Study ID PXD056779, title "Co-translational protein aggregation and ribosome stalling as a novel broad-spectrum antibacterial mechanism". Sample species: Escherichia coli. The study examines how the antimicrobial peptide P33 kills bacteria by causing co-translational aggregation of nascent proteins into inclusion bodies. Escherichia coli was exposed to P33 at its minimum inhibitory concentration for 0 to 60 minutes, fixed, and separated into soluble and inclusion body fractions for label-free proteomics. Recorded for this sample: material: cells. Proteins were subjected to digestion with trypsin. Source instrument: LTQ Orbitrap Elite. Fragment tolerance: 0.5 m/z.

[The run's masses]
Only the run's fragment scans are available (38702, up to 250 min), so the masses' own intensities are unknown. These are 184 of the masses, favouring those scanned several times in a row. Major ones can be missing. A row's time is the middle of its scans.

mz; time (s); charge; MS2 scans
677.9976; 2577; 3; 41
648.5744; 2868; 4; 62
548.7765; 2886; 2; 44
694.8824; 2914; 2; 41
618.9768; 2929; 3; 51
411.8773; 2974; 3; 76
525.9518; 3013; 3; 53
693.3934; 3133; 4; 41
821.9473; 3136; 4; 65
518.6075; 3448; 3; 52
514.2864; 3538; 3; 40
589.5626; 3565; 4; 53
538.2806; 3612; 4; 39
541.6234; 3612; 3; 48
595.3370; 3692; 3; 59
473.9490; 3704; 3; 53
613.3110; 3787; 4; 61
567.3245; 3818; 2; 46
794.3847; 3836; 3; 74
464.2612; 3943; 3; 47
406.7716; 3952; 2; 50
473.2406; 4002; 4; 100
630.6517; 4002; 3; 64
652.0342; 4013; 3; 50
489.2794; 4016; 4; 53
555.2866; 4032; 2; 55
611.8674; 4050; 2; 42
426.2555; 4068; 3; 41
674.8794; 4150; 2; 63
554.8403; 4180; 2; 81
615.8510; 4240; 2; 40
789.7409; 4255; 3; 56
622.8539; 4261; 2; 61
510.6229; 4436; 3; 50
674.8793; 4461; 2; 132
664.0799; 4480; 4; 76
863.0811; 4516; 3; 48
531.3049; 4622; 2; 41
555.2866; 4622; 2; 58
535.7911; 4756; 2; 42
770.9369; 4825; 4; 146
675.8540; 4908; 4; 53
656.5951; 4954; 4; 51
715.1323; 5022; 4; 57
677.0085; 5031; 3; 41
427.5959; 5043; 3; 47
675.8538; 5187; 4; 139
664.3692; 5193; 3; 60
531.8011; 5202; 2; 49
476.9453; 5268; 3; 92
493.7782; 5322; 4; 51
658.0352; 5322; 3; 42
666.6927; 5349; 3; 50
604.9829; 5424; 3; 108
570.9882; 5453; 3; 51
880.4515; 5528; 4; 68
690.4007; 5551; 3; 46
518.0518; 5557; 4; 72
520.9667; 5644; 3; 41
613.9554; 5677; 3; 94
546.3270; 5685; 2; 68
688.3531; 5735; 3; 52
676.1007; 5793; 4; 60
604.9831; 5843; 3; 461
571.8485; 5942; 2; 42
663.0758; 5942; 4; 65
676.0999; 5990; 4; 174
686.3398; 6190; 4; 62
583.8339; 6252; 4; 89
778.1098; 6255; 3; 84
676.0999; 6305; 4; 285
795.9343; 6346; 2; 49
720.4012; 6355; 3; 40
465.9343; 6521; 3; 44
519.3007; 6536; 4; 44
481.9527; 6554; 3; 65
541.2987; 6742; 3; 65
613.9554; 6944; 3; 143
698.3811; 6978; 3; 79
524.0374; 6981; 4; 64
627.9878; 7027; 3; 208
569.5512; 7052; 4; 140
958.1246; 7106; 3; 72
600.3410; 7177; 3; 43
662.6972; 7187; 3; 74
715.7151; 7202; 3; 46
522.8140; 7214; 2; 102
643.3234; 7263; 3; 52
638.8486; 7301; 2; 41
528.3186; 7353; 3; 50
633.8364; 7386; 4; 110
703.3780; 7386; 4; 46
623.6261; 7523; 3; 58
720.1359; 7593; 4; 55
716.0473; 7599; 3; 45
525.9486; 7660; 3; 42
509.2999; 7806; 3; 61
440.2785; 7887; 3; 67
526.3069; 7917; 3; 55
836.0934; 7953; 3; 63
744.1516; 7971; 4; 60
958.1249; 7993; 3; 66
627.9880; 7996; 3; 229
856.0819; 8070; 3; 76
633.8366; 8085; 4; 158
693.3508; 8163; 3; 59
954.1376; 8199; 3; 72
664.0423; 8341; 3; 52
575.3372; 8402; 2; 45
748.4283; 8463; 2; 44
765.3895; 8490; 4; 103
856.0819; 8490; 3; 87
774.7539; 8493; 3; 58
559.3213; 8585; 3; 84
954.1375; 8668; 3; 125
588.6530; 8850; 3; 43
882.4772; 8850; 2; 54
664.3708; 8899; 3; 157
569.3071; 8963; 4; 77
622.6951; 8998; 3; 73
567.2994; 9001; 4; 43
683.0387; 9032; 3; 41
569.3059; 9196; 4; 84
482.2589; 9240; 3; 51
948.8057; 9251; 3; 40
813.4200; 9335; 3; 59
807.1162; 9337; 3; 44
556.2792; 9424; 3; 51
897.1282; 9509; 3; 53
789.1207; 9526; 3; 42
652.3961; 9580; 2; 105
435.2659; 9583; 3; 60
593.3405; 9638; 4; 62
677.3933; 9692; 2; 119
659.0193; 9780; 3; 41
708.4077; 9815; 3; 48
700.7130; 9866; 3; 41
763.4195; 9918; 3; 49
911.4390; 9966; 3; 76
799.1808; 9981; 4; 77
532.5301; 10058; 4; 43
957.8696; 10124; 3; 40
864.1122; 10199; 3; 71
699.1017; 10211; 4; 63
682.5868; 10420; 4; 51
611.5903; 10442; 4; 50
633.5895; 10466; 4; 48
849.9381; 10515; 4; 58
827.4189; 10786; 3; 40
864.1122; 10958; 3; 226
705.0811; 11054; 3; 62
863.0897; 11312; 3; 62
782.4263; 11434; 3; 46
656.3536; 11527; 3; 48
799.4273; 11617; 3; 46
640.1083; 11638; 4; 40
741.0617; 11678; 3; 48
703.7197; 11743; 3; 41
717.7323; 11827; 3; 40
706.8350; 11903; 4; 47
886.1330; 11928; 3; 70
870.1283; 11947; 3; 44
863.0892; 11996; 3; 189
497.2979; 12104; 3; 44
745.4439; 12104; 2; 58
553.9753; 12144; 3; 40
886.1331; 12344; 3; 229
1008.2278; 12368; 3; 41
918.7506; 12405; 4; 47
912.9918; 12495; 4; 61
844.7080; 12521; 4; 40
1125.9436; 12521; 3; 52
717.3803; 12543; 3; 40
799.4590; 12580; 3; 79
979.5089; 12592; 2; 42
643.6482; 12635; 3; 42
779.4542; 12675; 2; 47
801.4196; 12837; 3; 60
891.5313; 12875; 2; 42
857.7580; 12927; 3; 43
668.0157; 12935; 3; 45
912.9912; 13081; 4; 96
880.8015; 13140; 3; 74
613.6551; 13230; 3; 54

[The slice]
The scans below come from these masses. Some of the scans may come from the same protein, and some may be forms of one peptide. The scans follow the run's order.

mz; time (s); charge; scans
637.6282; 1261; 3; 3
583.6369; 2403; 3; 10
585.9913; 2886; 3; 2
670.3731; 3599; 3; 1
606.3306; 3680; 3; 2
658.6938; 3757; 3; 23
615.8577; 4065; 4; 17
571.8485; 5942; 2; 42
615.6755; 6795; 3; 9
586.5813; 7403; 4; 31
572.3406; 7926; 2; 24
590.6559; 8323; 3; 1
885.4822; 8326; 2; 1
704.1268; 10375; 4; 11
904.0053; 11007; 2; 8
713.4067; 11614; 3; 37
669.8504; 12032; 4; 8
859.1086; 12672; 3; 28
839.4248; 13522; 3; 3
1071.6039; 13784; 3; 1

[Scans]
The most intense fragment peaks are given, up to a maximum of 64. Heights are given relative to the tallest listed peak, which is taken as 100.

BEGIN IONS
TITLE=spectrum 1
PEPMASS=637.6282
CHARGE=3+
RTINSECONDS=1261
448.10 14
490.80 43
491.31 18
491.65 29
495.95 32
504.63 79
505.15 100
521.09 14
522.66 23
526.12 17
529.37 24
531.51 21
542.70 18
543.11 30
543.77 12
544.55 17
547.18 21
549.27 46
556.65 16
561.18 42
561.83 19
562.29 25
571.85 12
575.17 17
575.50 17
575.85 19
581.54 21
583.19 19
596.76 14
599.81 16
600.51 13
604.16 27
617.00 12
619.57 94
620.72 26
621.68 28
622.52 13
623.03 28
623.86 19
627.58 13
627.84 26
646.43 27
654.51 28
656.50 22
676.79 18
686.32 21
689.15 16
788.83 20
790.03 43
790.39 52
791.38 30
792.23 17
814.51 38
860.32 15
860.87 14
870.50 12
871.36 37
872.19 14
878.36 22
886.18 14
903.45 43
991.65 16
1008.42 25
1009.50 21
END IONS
Ions assigned:
  490.80 y13^3
  505.15 b10^2
  529.37 y4
  549.27 y9^2
  561.18 b11^2
  689.15 y5
  788.83 b15^2
  790.39 y6
  791.38 y6+i
  814.51 b8
  871.36 b9 or y15^2
  903.45 y7
  1008.42 b10
Putative peptide: IGDRVSGEGHITC[Carbamidomethyl]GHC[Carbamidomethyl]R
Confidence: 99%
Close rivals: none close

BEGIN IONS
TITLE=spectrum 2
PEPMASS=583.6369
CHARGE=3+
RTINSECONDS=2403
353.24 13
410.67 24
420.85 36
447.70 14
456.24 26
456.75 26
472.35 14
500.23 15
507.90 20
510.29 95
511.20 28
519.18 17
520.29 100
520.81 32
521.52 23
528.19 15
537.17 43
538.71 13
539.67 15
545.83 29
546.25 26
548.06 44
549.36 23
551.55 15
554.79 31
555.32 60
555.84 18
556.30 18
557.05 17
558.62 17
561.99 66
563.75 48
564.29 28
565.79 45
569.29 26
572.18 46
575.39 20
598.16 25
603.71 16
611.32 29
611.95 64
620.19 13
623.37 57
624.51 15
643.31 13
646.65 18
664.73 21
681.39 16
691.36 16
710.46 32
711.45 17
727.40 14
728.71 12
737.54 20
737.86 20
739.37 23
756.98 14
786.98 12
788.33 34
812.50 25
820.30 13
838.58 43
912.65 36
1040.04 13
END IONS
Ions assigned:
  420.85 b8^2
  456.24 b9^2
  510.29 y4
  511.20 y4+i
  520.29 b10^2
  563.75 b11^2
  611.95 y11^2
  623.37 y5
  624.51 y5+i
  710.46 y6
  711.45 y6+i
  727.40 b7
  737.54 b14^2
  788.33 b15^2
  838.58 y7
Putative peptide: VVRGDAELAQSISM[Oxidation]TR
Confidence: 99%
Close rivals: none close

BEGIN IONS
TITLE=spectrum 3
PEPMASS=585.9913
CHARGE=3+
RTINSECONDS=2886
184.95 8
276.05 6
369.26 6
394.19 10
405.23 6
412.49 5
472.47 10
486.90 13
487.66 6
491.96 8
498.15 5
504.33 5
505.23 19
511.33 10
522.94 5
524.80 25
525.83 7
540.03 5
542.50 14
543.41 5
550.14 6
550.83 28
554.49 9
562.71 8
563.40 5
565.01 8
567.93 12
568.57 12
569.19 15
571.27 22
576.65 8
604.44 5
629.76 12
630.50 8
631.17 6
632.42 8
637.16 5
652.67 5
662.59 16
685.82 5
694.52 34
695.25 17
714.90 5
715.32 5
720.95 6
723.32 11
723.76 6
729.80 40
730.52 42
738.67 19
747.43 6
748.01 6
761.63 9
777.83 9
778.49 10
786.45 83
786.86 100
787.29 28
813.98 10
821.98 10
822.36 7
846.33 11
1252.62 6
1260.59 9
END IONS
Ions assigned:
  184.95 b2
  276.05 y2
  369.26 b4
  405.23 y3
  498.15 b5
  504.33 y4
  505.23 b10^2
  524.80 y15^3
  562.71 b11^2
  629.76 y12^2
  632.42 y6
  694.52 y13^2
  720.95 y14-H2O^2
  729.80 y14^2
  747.43 y7
  786.86 y15^2
  821.98 y16^2
  846.33 y8
  1252.62 b13
Putative peptide: IAIAEGQVKVDGAVETR
Confidence: 99%
Close rivals: none close

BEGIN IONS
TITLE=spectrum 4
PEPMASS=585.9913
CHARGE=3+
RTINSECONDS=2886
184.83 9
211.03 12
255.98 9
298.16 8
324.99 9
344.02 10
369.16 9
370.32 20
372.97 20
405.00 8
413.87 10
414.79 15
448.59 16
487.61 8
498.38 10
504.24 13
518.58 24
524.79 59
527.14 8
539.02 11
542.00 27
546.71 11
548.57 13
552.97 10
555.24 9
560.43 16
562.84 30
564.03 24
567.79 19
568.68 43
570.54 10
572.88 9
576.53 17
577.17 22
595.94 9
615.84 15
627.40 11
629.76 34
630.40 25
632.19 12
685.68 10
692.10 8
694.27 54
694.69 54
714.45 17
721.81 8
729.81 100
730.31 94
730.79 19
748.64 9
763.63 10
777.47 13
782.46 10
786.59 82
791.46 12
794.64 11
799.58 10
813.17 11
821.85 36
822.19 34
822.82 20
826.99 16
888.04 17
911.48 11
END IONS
Same precursor as scan 3 and at about the same time. Recurring here: scan 3's y4, y6, y12^2, y13^2, y14^2, y15^2, y15^3 and y16^2.
Ions assigned:
  298.16 b3
  369.16 b4
  498.38 b5
  504.24 y4
  524.79 y15^3
  555.24 b6
  562.84 b11^2
  629.76 y12^2
  632.19 y6
  694.27 y13^2
  729.81 y14^2
  782.46 b8
  786.59 y15^2
  791.46 b16^2
  821.85 y16^2
Putative peptide: IAIAEGQVKVDGAVETR
Confidence: 99%
Close rivals: none close

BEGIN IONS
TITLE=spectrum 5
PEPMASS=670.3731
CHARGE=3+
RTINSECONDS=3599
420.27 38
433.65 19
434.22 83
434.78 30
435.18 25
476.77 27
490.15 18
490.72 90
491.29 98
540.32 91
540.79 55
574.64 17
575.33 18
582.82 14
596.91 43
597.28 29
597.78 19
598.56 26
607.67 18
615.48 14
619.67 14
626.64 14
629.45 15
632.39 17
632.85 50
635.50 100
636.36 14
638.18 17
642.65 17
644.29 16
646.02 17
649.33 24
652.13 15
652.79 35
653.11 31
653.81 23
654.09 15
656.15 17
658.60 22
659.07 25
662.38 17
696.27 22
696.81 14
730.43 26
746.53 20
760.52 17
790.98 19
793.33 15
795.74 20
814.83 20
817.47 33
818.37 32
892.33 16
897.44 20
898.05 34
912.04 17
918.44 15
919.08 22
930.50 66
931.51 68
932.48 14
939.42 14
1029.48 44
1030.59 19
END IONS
Ions assigned:
  434.22 b8^2
  490.72 b9^2
  540.32 b10^2
  596.91 b11^2
  632.85 b12^2
  730.43 b7
  746.53 y6
  760.52 b14^2
  817.47 y7
  930.50 y8
  1029.48 y9
  1030.59 y9+i
Putative peptide: ARLFGGQHLVIAQQSLDR
Confidence: 99%
Close rivals: none close

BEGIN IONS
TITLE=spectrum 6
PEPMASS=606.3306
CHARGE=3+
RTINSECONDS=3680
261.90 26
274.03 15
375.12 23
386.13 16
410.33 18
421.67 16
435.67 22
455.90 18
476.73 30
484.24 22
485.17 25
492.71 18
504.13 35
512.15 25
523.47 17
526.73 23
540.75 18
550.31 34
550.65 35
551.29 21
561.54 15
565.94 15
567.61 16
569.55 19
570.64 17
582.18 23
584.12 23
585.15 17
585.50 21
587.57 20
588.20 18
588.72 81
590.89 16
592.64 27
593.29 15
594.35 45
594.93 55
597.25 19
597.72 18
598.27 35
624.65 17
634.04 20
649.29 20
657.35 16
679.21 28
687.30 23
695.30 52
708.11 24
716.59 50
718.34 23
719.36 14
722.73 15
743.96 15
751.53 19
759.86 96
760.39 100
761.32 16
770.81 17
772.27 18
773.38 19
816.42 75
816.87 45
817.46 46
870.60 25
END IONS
Ions assigned:
  274.03 y2
  375.12 y3
  386.13 b4 or b8^2
  435.67 b9^2
  492.71 b10^2
  504.13 y4
  550.65 b11^2
  657.35 b13^2
  716.59 y13^2
  718.34 y6
  760.39 y14^2
  772.27 b15^2
  816.42 y15^2
Putative peptide: ANLSGKVTVNDITETVR
Confidence: 99%
Close rivals: none close

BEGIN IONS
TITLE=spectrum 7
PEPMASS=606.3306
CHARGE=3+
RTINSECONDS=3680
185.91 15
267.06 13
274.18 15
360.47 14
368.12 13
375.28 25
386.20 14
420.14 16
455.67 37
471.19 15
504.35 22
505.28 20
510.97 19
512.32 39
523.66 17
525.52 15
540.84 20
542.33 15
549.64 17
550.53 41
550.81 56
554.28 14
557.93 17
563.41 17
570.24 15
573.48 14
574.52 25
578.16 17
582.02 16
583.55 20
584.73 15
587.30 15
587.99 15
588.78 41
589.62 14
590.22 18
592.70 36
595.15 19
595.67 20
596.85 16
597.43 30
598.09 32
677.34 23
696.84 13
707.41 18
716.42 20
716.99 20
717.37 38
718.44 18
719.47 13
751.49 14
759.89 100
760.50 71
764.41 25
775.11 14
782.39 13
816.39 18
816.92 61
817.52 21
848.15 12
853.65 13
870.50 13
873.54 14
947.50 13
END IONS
Same precursor as scan 6 and at about the same time. The peaks in common include that scan's b11^2, y2, y3, y4, y13^2 and y14^2.
Ions assigned:
  274.18 y2
  368.12 b4-H2O
  375.28 y3
  386.20 b4 or b8^2
  504.35 y4
  550.53 b11^2
  554.28 b6-NH3
  574.52 y10^2
  587.30 y5-H2O
  598.09 b12-H2O^2
  716.42 y13^2
  759.89 y14^2
  816.92 y15^2
  870.50 b9
  873.54 y16^2
  947.50 y8
Putative peptide: ANLSGKVTVNDITETVR
Confidence: 99%
Close rivals: none close

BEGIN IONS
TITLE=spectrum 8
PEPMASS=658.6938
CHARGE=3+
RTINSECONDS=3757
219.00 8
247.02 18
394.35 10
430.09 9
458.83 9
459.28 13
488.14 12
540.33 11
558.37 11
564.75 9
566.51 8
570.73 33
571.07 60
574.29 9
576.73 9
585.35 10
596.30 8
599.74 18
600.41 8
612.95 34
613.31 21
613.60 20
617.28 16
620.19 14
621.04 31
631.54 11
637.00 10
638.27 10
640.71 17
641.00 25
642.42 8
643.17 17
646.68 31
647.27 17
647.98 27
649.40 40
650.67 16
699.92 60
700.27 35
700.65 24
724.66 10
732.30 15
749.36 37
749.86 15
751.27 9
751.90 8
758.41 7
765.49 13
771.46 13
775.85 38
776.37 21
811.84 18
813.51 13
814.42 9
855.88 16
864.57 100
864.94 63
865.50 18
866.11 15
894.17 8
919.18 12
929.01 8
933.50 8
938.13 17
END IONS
Ions assigned:
  247.02 b2
  459.28 b4-H2O
  558.37 b5-H2O
  599.74 y12^2
  649.40 y13^2
  699.92 y14^2
  749.36 y15^2
  758.41 b7-H2O
  776.37 b7
  864.57 y17^2
  929.01 y18-H2O^2
  938.13 y18^2
Putative peptide: VFTEVTVGGPLSNNKGINK
Confidence: 99%
Close rivals: none close

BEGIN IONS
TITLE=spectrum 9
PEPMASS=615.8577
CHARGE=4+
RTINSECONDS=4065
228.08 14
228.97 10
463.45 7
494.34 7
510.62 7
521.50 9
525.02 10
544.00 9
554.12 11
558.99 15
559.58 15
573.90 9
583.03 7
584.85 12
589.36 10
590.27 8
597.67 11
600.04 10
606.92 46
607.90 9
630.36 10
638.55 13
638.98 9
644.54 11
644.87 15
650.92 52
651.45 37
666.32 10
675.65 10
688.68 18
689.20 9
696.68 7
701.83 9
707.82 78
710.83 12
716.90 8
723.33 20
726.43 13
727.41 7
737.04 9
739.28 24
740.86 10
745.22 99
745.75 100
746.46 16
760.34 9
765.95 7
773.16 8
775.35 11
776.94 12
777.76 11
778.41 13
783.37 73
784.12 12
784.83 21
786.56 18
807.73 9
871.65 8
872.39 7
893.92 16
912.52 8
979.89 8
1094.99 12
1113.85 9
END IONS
Ions assigned: no ion series assigned
Putative peptide: no peptide assigned

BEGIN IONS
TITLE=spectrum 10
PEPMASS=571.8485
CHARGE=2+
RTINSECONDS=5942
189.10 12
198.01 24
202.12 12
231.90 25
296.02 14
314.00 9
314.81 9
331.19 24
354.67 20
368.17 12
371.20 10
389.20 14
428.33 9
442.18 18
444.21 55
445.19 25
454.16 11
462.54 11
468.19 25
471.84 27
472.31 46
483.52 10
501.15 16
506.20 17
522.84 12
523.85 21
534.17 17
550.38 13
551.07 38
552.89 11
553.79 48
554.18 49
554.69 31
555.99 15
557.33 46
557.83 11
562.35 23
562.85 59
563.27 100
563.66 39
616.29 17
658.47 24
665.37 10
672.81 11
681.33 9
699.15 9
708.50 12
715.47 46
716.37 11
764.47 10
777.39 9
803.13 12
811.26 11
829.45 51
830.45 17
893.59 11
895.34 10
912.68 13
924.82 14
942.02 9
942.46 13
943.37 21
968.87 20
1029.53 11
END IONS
Ions assigned:
  331.19 y3
  428.33 b4
  444.21 y4
  468.19 b5-NH3
  471.84 y9^2
  557.33 y5
  563.27 precursor-H2O^2
  658.47 y6
  681.33 b7-H2O
  715.47 y7
  716.37 y7+i
  829.45 y8
  830.45 y8+i
  893.59 b9-H2O
  942.46 y9
  1029.53 y10
Putative peptide: LSLNGTIIVGR
Confidence: 99%
Close rivals: none close

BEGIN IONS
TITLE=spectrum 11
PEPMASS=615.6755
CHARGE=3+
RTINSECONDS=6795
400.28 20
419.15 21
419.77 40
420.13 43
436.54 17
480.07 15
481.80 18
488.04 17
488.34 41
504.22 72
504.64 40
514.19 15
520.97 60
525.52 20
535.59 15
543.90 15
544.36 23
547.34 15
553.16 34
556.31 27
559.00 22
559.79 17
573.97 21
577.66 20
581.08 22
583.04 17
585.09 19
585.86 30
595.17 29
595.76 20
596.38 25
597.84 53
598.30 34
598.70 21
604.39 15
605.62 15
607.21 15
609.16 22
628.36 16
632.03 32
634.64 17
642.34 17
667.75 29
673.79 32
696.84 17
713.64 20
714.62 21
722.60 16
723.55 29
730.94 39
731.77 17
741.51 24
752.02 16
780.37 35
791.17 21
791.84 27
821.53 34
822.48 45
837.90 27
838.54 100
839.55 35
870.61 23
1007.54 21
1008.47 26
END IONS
Ions assigned:
  400.28 y4
  420.13 y8^2
  488.34 y9^2
  504.22 b9^2
  520.97 y14^3
  553.16 y10^2 or b10^2
  628.36 y6 or b6
  673.79 b12^2
  730.94 y13^2
  741.51 y7 or b7
  780.37 y14^2
  821.53 b15^2
  837.90 y15^2
  838.54 y8
  839.55 y8+i
  1007.54 b9
Putative peptide: GLDVKDLEHPIEVPVGK
Confidence: 99%
Close rivals: none close

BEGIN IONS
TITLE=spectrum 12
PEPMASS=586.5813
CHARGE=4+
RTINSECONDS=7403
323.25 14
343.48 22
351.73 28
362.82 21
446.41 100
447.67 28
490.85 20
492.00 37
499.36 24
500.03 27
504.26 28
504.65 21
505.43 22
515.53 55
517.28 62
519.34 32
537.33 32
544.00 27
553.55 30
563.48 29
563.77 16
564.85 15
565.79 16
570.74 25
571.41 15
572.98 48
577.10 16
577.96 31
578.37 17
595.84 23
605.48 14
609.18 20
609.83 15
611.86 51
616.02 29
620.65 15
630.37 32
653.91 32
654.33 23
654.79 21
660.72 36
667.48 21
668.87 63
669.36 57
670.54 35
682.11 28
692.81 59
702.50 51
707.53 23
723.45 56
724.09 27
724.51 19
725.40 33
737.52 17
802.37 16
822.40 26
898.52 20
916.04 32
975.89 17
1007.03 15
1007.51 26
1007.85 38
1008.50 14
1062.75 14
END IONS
Compared with scan 11, this peptide measures about 498.29 Da heavier. Recurring here: that scan's b9 and b9^2. Shifted by that mass, divided by the ion's charge: that scan's y4 to 898.52 (y9 here), y8^2 to 668.87 (y13^2 here), y9^2 to 737.52 (y14^2 here).
Ions assigned:
  446.41 y4
  499.36 y5-H2O or y10^2
  504.65 b9^2
  517.28 y5
  572.98 y16^3
  609.83 b11^2 or b17^3
  620.65 y12^2
  653.91 y18^3
  668.87 y13^2
  702.50 y7
  723.45 b13^2 or b7-H2O
  725.40 y20^3
  737.52 y14^2
  802.37 y15^2
  898.52 y9
  916.04 y17^2
  1007.51 b9
Putative peptide: GLDVKDLEHPIEVPVGKATLGR
Confidence: 99%
Close rivals: none close

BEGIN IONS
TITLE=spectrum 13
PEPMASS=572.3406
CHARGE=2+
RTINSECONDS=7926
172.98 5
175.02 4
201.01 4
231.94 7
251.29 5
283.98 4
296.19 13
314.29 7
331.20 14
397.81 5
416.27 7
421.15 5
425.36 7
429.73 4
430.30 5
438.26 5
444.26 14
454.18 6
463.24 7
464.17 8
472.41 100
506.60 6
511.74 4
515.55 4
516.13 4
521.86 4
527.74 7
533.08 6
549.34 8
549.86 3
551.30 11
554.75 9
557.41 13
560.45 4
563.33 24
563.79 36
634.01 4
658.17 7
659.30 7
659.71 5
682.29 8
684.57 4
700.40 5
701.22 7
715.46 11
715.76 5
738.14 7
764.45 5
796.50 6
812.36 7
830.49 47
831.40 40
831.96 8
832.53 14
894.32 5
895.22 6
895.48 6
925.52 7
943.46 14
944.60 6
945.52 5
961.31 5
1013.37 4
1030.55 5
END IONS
Compared with scan 10, the neutral mass is about 0.98 Da heavier. Shared peaks include scan 10's y3, y4, y5 and y7.
Ions assigned:
  175.02 y1
  296.19 b3-H2O
  314.29 b3
  331.20 y3
  444.26 y4
  472.41 y9^2
  557.41 y5
  563.33 precursor-H2O^2
  682.29 b7-H2O
  700.40 b7
  715.46 y7
  796.50 b8-NH3
  830.49 y8
  895.48 b9-NH3
  925.52 y9-H2O
  943.46 y9
  944.60 y9+i
  1030.55 y10
Putative peptide: LSLN[Deamidated]GTIIVGR
Confidence: 80%
Close rivals: none close

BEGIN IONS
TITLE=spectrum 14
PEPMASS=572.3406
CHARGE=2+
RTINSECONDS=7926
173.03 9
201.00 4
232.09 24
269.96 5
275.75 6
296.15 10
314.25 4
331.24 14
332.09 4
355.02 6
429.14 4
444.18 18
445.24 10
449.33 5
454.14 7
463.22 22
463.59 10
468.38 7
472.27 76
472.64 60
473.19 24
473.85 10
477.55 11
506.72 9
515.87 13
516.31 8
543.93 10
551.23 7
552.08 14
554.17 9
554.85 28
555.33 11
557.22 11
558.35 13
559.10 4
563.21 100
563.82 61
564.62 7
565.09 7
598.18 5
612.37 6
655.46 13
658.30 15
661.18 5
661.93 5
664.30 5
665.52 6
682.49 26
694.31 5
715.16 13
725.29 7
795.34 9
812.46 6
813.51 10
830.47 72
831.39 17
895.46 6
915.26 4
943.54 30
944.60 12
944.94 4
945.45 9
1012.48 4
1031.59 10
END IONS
Compared with scan 10, this peptide measures about 0.98 Da heavier. Recurring here: that scan's y3, y4, y5, y6, y7 and y9^2.
Ions assigned:
  173.03 a2
  201.00 b2
  232.09 y2
  296.15 b3-H2O
  331.24 y3
  429.14 b4
  444.18 y4
  472.27 y9^2
  515.87 y10^2
  557.22 y5
  563.21 precursor-H2O^2
  658.30 y6
  715.16 y7
  795.34 b8-H2O
  812.46 y8-H2O
  813.51 b8
  830.47 y8
  831.39 y8+i
  895.46 b9-NH3
  943.54 y9
  944.60 y9+i
  1012.48 y10-H2O
Putative peptide: LSLN[Deamidated]GTIIVGR
Confidence: 90%
Close rivals: none close

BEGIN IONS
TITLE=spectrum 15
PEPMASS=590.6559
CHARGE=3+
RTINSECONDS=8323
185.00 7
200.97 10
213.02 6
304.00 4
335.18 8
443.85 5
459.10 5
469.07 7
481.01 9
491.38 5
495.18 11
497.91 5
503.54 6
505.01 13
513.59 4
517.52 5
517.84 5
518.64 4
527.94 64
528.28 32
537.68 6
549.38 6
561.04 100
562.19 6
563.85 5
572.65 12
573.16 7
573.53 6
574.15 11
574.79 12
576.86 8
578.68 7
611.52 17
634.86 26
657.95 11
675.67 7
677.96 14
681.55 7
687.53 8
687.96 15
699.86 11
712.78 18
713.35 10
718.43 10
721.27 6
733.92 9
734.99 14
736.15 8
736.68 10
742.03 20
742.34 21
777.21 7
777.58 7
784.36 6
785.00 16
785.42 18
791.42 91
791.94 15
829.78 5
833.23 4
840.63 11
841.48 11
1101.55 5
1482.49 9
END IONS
Ions assigned:
  213.02 b2
  677.96 b14^2
  721.27 y7-H2O
  734.99 y15-H2O^2
  742.34 b15^2
  791.42 b16^2
  1101.55 y11
Putative peptide: IVAGQTVSFAGHSVQVVA
Confidence: 90%
Close rivals: none close

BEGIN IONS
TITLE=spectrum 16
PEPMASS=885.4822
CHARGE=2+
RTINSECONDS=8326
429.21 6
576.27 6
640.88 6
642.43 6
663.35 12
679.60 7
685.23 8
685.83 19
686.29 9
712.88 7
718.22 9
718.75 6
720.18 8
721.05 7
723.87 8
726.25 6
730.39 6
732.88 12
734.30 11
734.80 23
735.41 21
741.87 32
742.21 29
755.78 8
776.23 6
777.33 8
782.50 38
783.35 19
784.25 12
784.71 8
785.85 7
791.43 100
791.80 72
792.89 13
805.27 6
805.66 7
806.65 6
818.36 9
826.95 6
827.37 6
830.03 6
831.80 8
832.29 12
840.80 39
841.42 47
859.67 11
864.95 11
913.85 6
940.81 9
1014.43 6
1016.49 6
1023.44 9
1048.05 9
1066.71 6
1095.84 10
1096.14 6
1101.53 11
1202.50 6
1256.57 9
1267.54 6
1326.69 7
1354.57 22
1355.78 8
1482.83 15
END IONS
The same neutral mass as scan 15, in a different charge state and at about the same time. Recurring here: scan 15's b15^2, b16^2 and y11.
Ions assigned:
  741.87 b15^2
  782.50 b16-H2O^2
  791.43 b16^2
  841.42 b17^2
  1101.53 y11
  1326.69 a14
  1354.57 b14
  1482.83 b15
Putative peptide: IVAGQTVSFAGHSVQVVA
Confidence: 90%
Close rivals: none close

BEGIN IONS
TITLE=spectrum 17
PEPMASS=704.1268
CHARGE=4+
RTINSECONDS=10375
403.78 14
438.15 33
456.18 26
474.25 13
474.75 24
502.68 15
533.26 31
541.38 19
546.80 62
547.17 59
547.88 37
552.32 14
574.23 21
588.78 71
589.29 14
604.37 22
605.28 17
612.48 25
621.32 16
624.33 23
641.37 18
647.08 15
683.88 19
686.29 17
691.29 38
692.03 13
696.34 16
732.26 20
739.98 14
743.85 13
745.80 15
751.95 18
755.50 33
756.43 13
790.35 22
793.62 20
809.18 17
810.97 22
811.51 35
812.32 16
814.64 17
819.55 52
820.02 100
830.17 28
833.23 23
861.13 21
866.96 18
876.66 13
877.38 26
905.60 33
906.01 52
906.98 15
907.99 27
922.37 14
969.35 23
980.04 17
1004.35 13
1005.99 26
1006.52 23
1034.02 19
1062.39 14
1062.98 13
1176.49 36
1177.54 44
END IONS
Ions assigned:
  502.68 b8^2
  533.26 y5
  546.80 y16^3
  588.78 b10^2
  604.37 y6
  691.29 y7
  819.55 y16^2
  905.60 y18^2
  1004.35 b8
  1062.39 b19^2
Putative peptide: AYVEHYIQGDPDLAKLPVLSAAAPFK
Confidence: 90%
Close rivals: none close

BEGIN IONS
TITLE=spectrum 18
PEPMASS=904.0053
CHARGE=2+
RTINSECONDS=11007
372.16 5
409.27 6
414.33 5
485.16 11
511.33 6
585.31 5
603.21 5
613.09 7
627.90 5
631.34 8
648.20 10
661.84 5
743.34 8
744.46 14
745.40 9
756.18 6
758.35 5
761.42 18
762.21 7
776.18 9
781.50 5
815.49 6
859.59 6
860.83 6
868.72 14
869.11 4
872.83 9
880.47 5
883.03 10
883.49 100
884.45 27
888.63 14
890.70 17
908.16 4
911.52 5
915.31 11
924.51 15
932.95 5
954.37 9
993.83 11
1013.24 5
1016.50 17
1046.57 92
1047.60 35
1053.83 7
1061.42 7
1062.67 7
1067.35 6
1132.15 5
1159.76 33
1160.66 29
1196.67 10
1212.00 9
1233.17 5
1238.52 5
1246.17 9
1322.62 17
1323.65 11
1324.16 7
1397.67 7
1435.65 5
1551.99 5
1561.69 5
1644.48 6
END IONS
Ions assigned:
  372.16 b4
  485.16 b5
  631.34 b6-NH3
  648.20 b6
  661.84 y11^2
  743.34 b7-H2O
  744.46 b7-NH3
  745.40 b7-NH3+i
  761.42 b7
  776.18 y13^2
  883.49 y8
  884.45 y8+i
  924.51 b8
  1046.57 y9
  1047.60 y9+i
  1159.76 y10
  1160.66 y10+i
  1322.62 y11
  1323.65 y11+i
  1435.65 y12
  1561.69 b14
Putative peptide: NAADLYLYPNTLIVVK
Confidence: 90%
Close rivals: none close

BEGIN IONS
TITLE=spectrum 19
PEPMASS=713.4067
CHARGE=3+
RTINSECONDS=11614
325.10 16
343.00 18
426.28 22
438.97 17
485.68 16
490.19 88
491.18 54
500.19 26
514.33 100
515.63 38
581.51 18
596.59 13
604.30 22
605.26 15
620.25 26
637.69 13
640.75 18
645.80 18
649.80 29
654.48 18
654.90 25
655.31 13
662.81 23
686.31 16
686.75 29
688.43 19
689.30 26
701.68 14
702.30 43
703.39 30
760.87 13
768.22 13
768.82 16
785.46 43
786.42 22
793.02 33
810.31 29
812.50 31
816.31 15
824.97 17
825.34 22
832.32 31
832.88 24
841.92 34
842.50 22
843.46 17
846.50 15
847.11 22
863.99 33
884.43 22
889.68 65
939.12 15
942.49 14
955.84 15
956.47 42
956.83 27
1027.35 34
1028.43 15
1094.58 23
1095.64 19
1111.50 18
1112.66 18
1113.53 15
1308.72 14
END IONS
Ions assigned:
  325.10 b3-H2O
  343.00 b3
  490.19 y4
  500.19 b9^2
  514.33 y9^2
  654.48 b12^2
  702.30 y6
  768.82 b14^2
  785.46 y14^2
  825.34 b15^2
  841.92 y15^2
  884.43 b8-NH3
  956.47 y17^2
  1027.35 y9
  1028.43 y9+i
  1111.50 b10
Putative peptide: QVDILGKFPLPVEVIPM[Oxidation]AR
Confidence: 99%
Close rivals: none close

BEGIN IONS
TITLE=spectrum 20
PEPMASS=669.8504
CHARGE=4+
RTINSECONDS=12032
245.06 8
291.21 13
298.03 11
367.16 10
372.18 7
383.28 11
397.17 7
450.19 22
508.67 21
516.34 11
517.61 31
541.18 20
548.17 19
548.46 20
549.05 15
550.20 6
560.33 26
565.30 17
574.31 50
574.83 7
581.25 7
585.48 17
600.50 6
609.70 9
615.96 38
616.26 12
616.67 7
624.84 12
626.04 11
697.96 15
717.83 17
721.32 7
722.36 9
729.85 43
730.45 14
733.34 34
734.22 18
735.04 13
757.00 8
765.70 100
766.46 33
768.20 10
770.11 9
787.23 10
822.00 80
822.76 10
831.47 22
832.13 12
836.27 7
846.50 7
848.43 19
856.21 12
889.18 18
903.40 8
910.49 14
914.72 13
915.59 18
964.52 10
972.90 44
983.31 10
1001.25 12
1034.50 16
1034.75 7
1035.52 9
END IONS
Ions assigned:
  367.16 b7^2
  397.17 y3
  517.61 b10^2
  560.33 y4
  574.31 b11^2
  609.70 b12^2
  615.96 y10^2
  697.96 y18^3
  729.85 y12^2
  733.34 b7
  734.22 b7+i
  765.70 y13^2
  822.00 y14^2
  832.13 b16^2
  848.43 b8
  972.90 y17^2
  1034.50 b10
Putative peptide: LAKESGFDGELADLTDDILIYHLK
Confidence: 99%
Close rivals: none close

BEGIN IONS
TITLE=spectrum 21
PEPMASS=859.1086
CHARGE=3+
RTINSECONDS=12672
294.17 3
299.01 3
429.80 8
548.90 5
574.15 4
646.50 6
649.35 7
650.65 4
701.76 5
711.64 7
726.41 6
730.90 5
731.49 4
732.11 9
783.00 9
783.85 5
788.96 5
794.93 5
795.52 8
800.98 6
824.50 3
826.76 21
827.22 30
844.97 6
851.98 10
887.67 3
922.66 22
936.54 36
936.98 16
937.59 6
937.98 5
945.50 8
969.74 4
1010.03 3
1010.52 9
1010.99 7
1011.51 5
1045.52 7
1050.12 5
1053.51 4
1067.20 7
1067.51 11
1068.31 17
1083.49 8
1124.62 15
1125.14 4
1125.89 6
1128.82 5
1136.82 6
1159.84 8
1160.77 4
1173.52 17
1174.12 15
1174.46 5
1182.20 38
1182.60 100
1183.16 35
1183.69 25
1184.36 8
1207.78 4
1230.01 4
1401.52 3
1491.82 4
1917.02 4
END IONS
Ions assigned:
  730.90 y12^2
  1173.52 y19^2
Putative peptide: ETREWLGWGHAWVHETAVVRR
Confidence: 90%
Close rivals: none close

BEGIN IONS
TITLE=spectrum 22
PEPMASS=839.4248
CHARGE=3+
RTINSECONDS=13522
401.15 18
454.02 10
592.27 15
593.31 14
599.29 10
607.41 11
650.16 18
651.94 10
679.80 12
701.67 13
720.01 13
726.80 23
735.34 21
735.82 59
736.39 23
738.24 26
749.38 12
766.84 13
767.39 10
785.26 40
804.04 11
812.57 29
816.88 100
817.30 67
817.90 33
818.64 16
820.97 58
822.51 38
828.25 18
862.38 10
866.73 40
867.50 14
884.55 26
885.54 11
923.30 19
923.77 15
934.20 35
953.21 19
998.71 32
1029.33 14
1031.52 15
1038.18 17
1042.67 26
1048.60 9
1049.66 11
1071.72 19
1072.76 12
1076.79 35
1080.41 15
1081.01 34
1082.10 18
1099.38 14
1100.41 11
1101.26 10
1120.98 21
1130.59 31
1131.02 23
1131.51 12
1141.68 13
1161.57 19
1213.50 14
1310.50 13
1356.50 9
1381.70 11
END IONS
Ions assigned:
  650.16 y11^2
  735.82 y13^2
  738.24 y6
  766.84 b15^2
  785.26 b8
  816.88 y14^2
  866.73 y15^2
  884.55 b9
  885.54 b9+i
  923.30 y16^2
  1081.01 y19^2
  1099.38 y9
  1100.41 y9+i
  1356.50 y12
Putative peptide: GSLVSDLIVYLGSIDFVM[Oxidation]SDVDR
Confidence: 90%
Close rivals: none close

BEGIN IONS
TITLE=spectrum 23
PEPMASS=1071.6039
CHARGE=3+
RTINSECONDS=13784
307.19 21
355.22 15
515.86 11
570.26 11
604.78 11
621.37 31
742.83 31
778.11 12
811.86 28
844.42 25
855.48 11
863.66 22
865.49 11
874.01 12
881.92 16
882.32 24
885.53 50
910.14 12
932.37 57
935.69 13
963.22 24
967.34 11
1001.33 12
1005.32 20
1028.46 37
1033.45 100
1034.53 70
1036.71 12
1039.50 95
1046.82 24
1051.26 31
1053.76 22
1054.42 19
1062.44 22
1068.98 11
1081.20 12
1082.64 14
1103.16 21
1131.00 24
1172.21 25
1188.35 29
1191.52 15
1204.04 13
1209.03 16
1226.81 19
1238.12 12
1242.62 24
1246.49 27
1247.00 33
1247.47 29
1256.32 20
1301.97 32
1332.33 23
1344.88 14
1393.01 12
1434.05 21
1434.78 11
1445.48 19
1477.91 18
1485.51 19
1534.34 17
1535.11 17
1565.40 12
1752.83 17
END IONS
Ions assigned:
  932.37 b18-H2O^2 or b18-NH3^2
  967.34 b10-H2O
  1005.32 b19^2
  1033.45 y9
  1034.53 y9+i
  1246.49 b24^2
  1393.01 y26^2
  1434.05 b27^2
  1434.78 b14-H2O
  1534.34 b29^2
Putative peptide: DSILEAIDAGIKLIITITEGIPTLDM[Oxidation]LTVK
Confidence: 90%
Close rivals: none close

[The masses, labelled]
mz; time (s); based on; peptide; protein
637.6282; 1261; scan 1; IGDRVSGEGHITC[Carbamidomethyl]GHC[Carbamidomethyl]R; tdh
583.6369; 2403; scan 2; VVRGDAELAQSISM[Oxidation]TR; accC
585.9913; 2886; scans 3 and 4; IAIAEGQVKVDGAVETR; ybcJ
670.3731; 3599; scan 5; ARLFGGQHLVIAQQSLDR; yniA
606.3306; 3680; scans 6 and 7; ANLSGKVTVNDITETVR; cpdB
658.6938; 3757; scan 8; VFTEVTVGGPLSNNKGINK; pykA
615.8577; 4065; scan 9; unknown; -
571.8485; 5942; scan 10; LSLNGTIIVGR; fumA
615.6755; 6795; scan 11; GLDVKDLEHPIEVPVGK; atpD
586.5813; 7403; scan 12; GLDVKDLEHPIEVPVGKATLGR; atpD
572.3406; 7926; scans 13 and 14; LSLN[Deamidated]GTIIVGR; fumA
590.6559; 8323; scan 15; IVAGQTVSFAGHSVQVVA; ybcJ
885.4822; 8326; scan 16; IVAGQTVSFAGHSVQVVA; ybcJ
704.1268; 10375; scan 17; AYVEHYIQGDPDLAKLPVLSAAAPFK; cpdB
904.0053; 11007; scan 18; NAADLYLYPNTLIVVK; cpdB
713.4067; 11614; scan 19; QVDILGKFPLPVEVIPM[Oxidation]AR; rpiA
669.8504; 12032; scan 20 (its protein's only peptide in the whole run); LAKESGFDGELADLTDDILIYHLK; yihD (rests on one peptide)
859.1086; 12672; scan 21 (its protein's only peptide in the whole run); ETREWLGWGHAWVHETAVVRR; Terminase subunit encoded by cryptic prophage CP-933P (A0A7Z2F8G3) (rests on one peptide)
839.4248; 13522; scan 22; GSLVSDLIVYLGSIDFVM[Oxidation]SDVDR; nuoC
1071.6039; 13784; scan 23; DSILEAIDAGIKLIITITEGIPTLDM[Oxidation]LTVK; sucD

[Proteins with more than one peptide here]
- Scans 3, 4, 15 and 16: 2 peptides of Putative RNA-binding protein YbcJ (ybcJ, P0AAS7). These scans cover residues 32-48 and 53-70 of its 70 residues.
- Scans 6, 7, 17 and 18: 3 peptides of 2',3'-cyclic-nucleotide 2'-phosphodiesterase/3'-nucleotidase (cpdB, P08331). These scans cover residues 190-206, 385-410 and 433-448 of its 647 residues.
- Scans 11 and 12: 2 peptides of ATP synthase subunit beta (atpD, P0ABB6). These scans cover residues 66-87 of its 460 residues.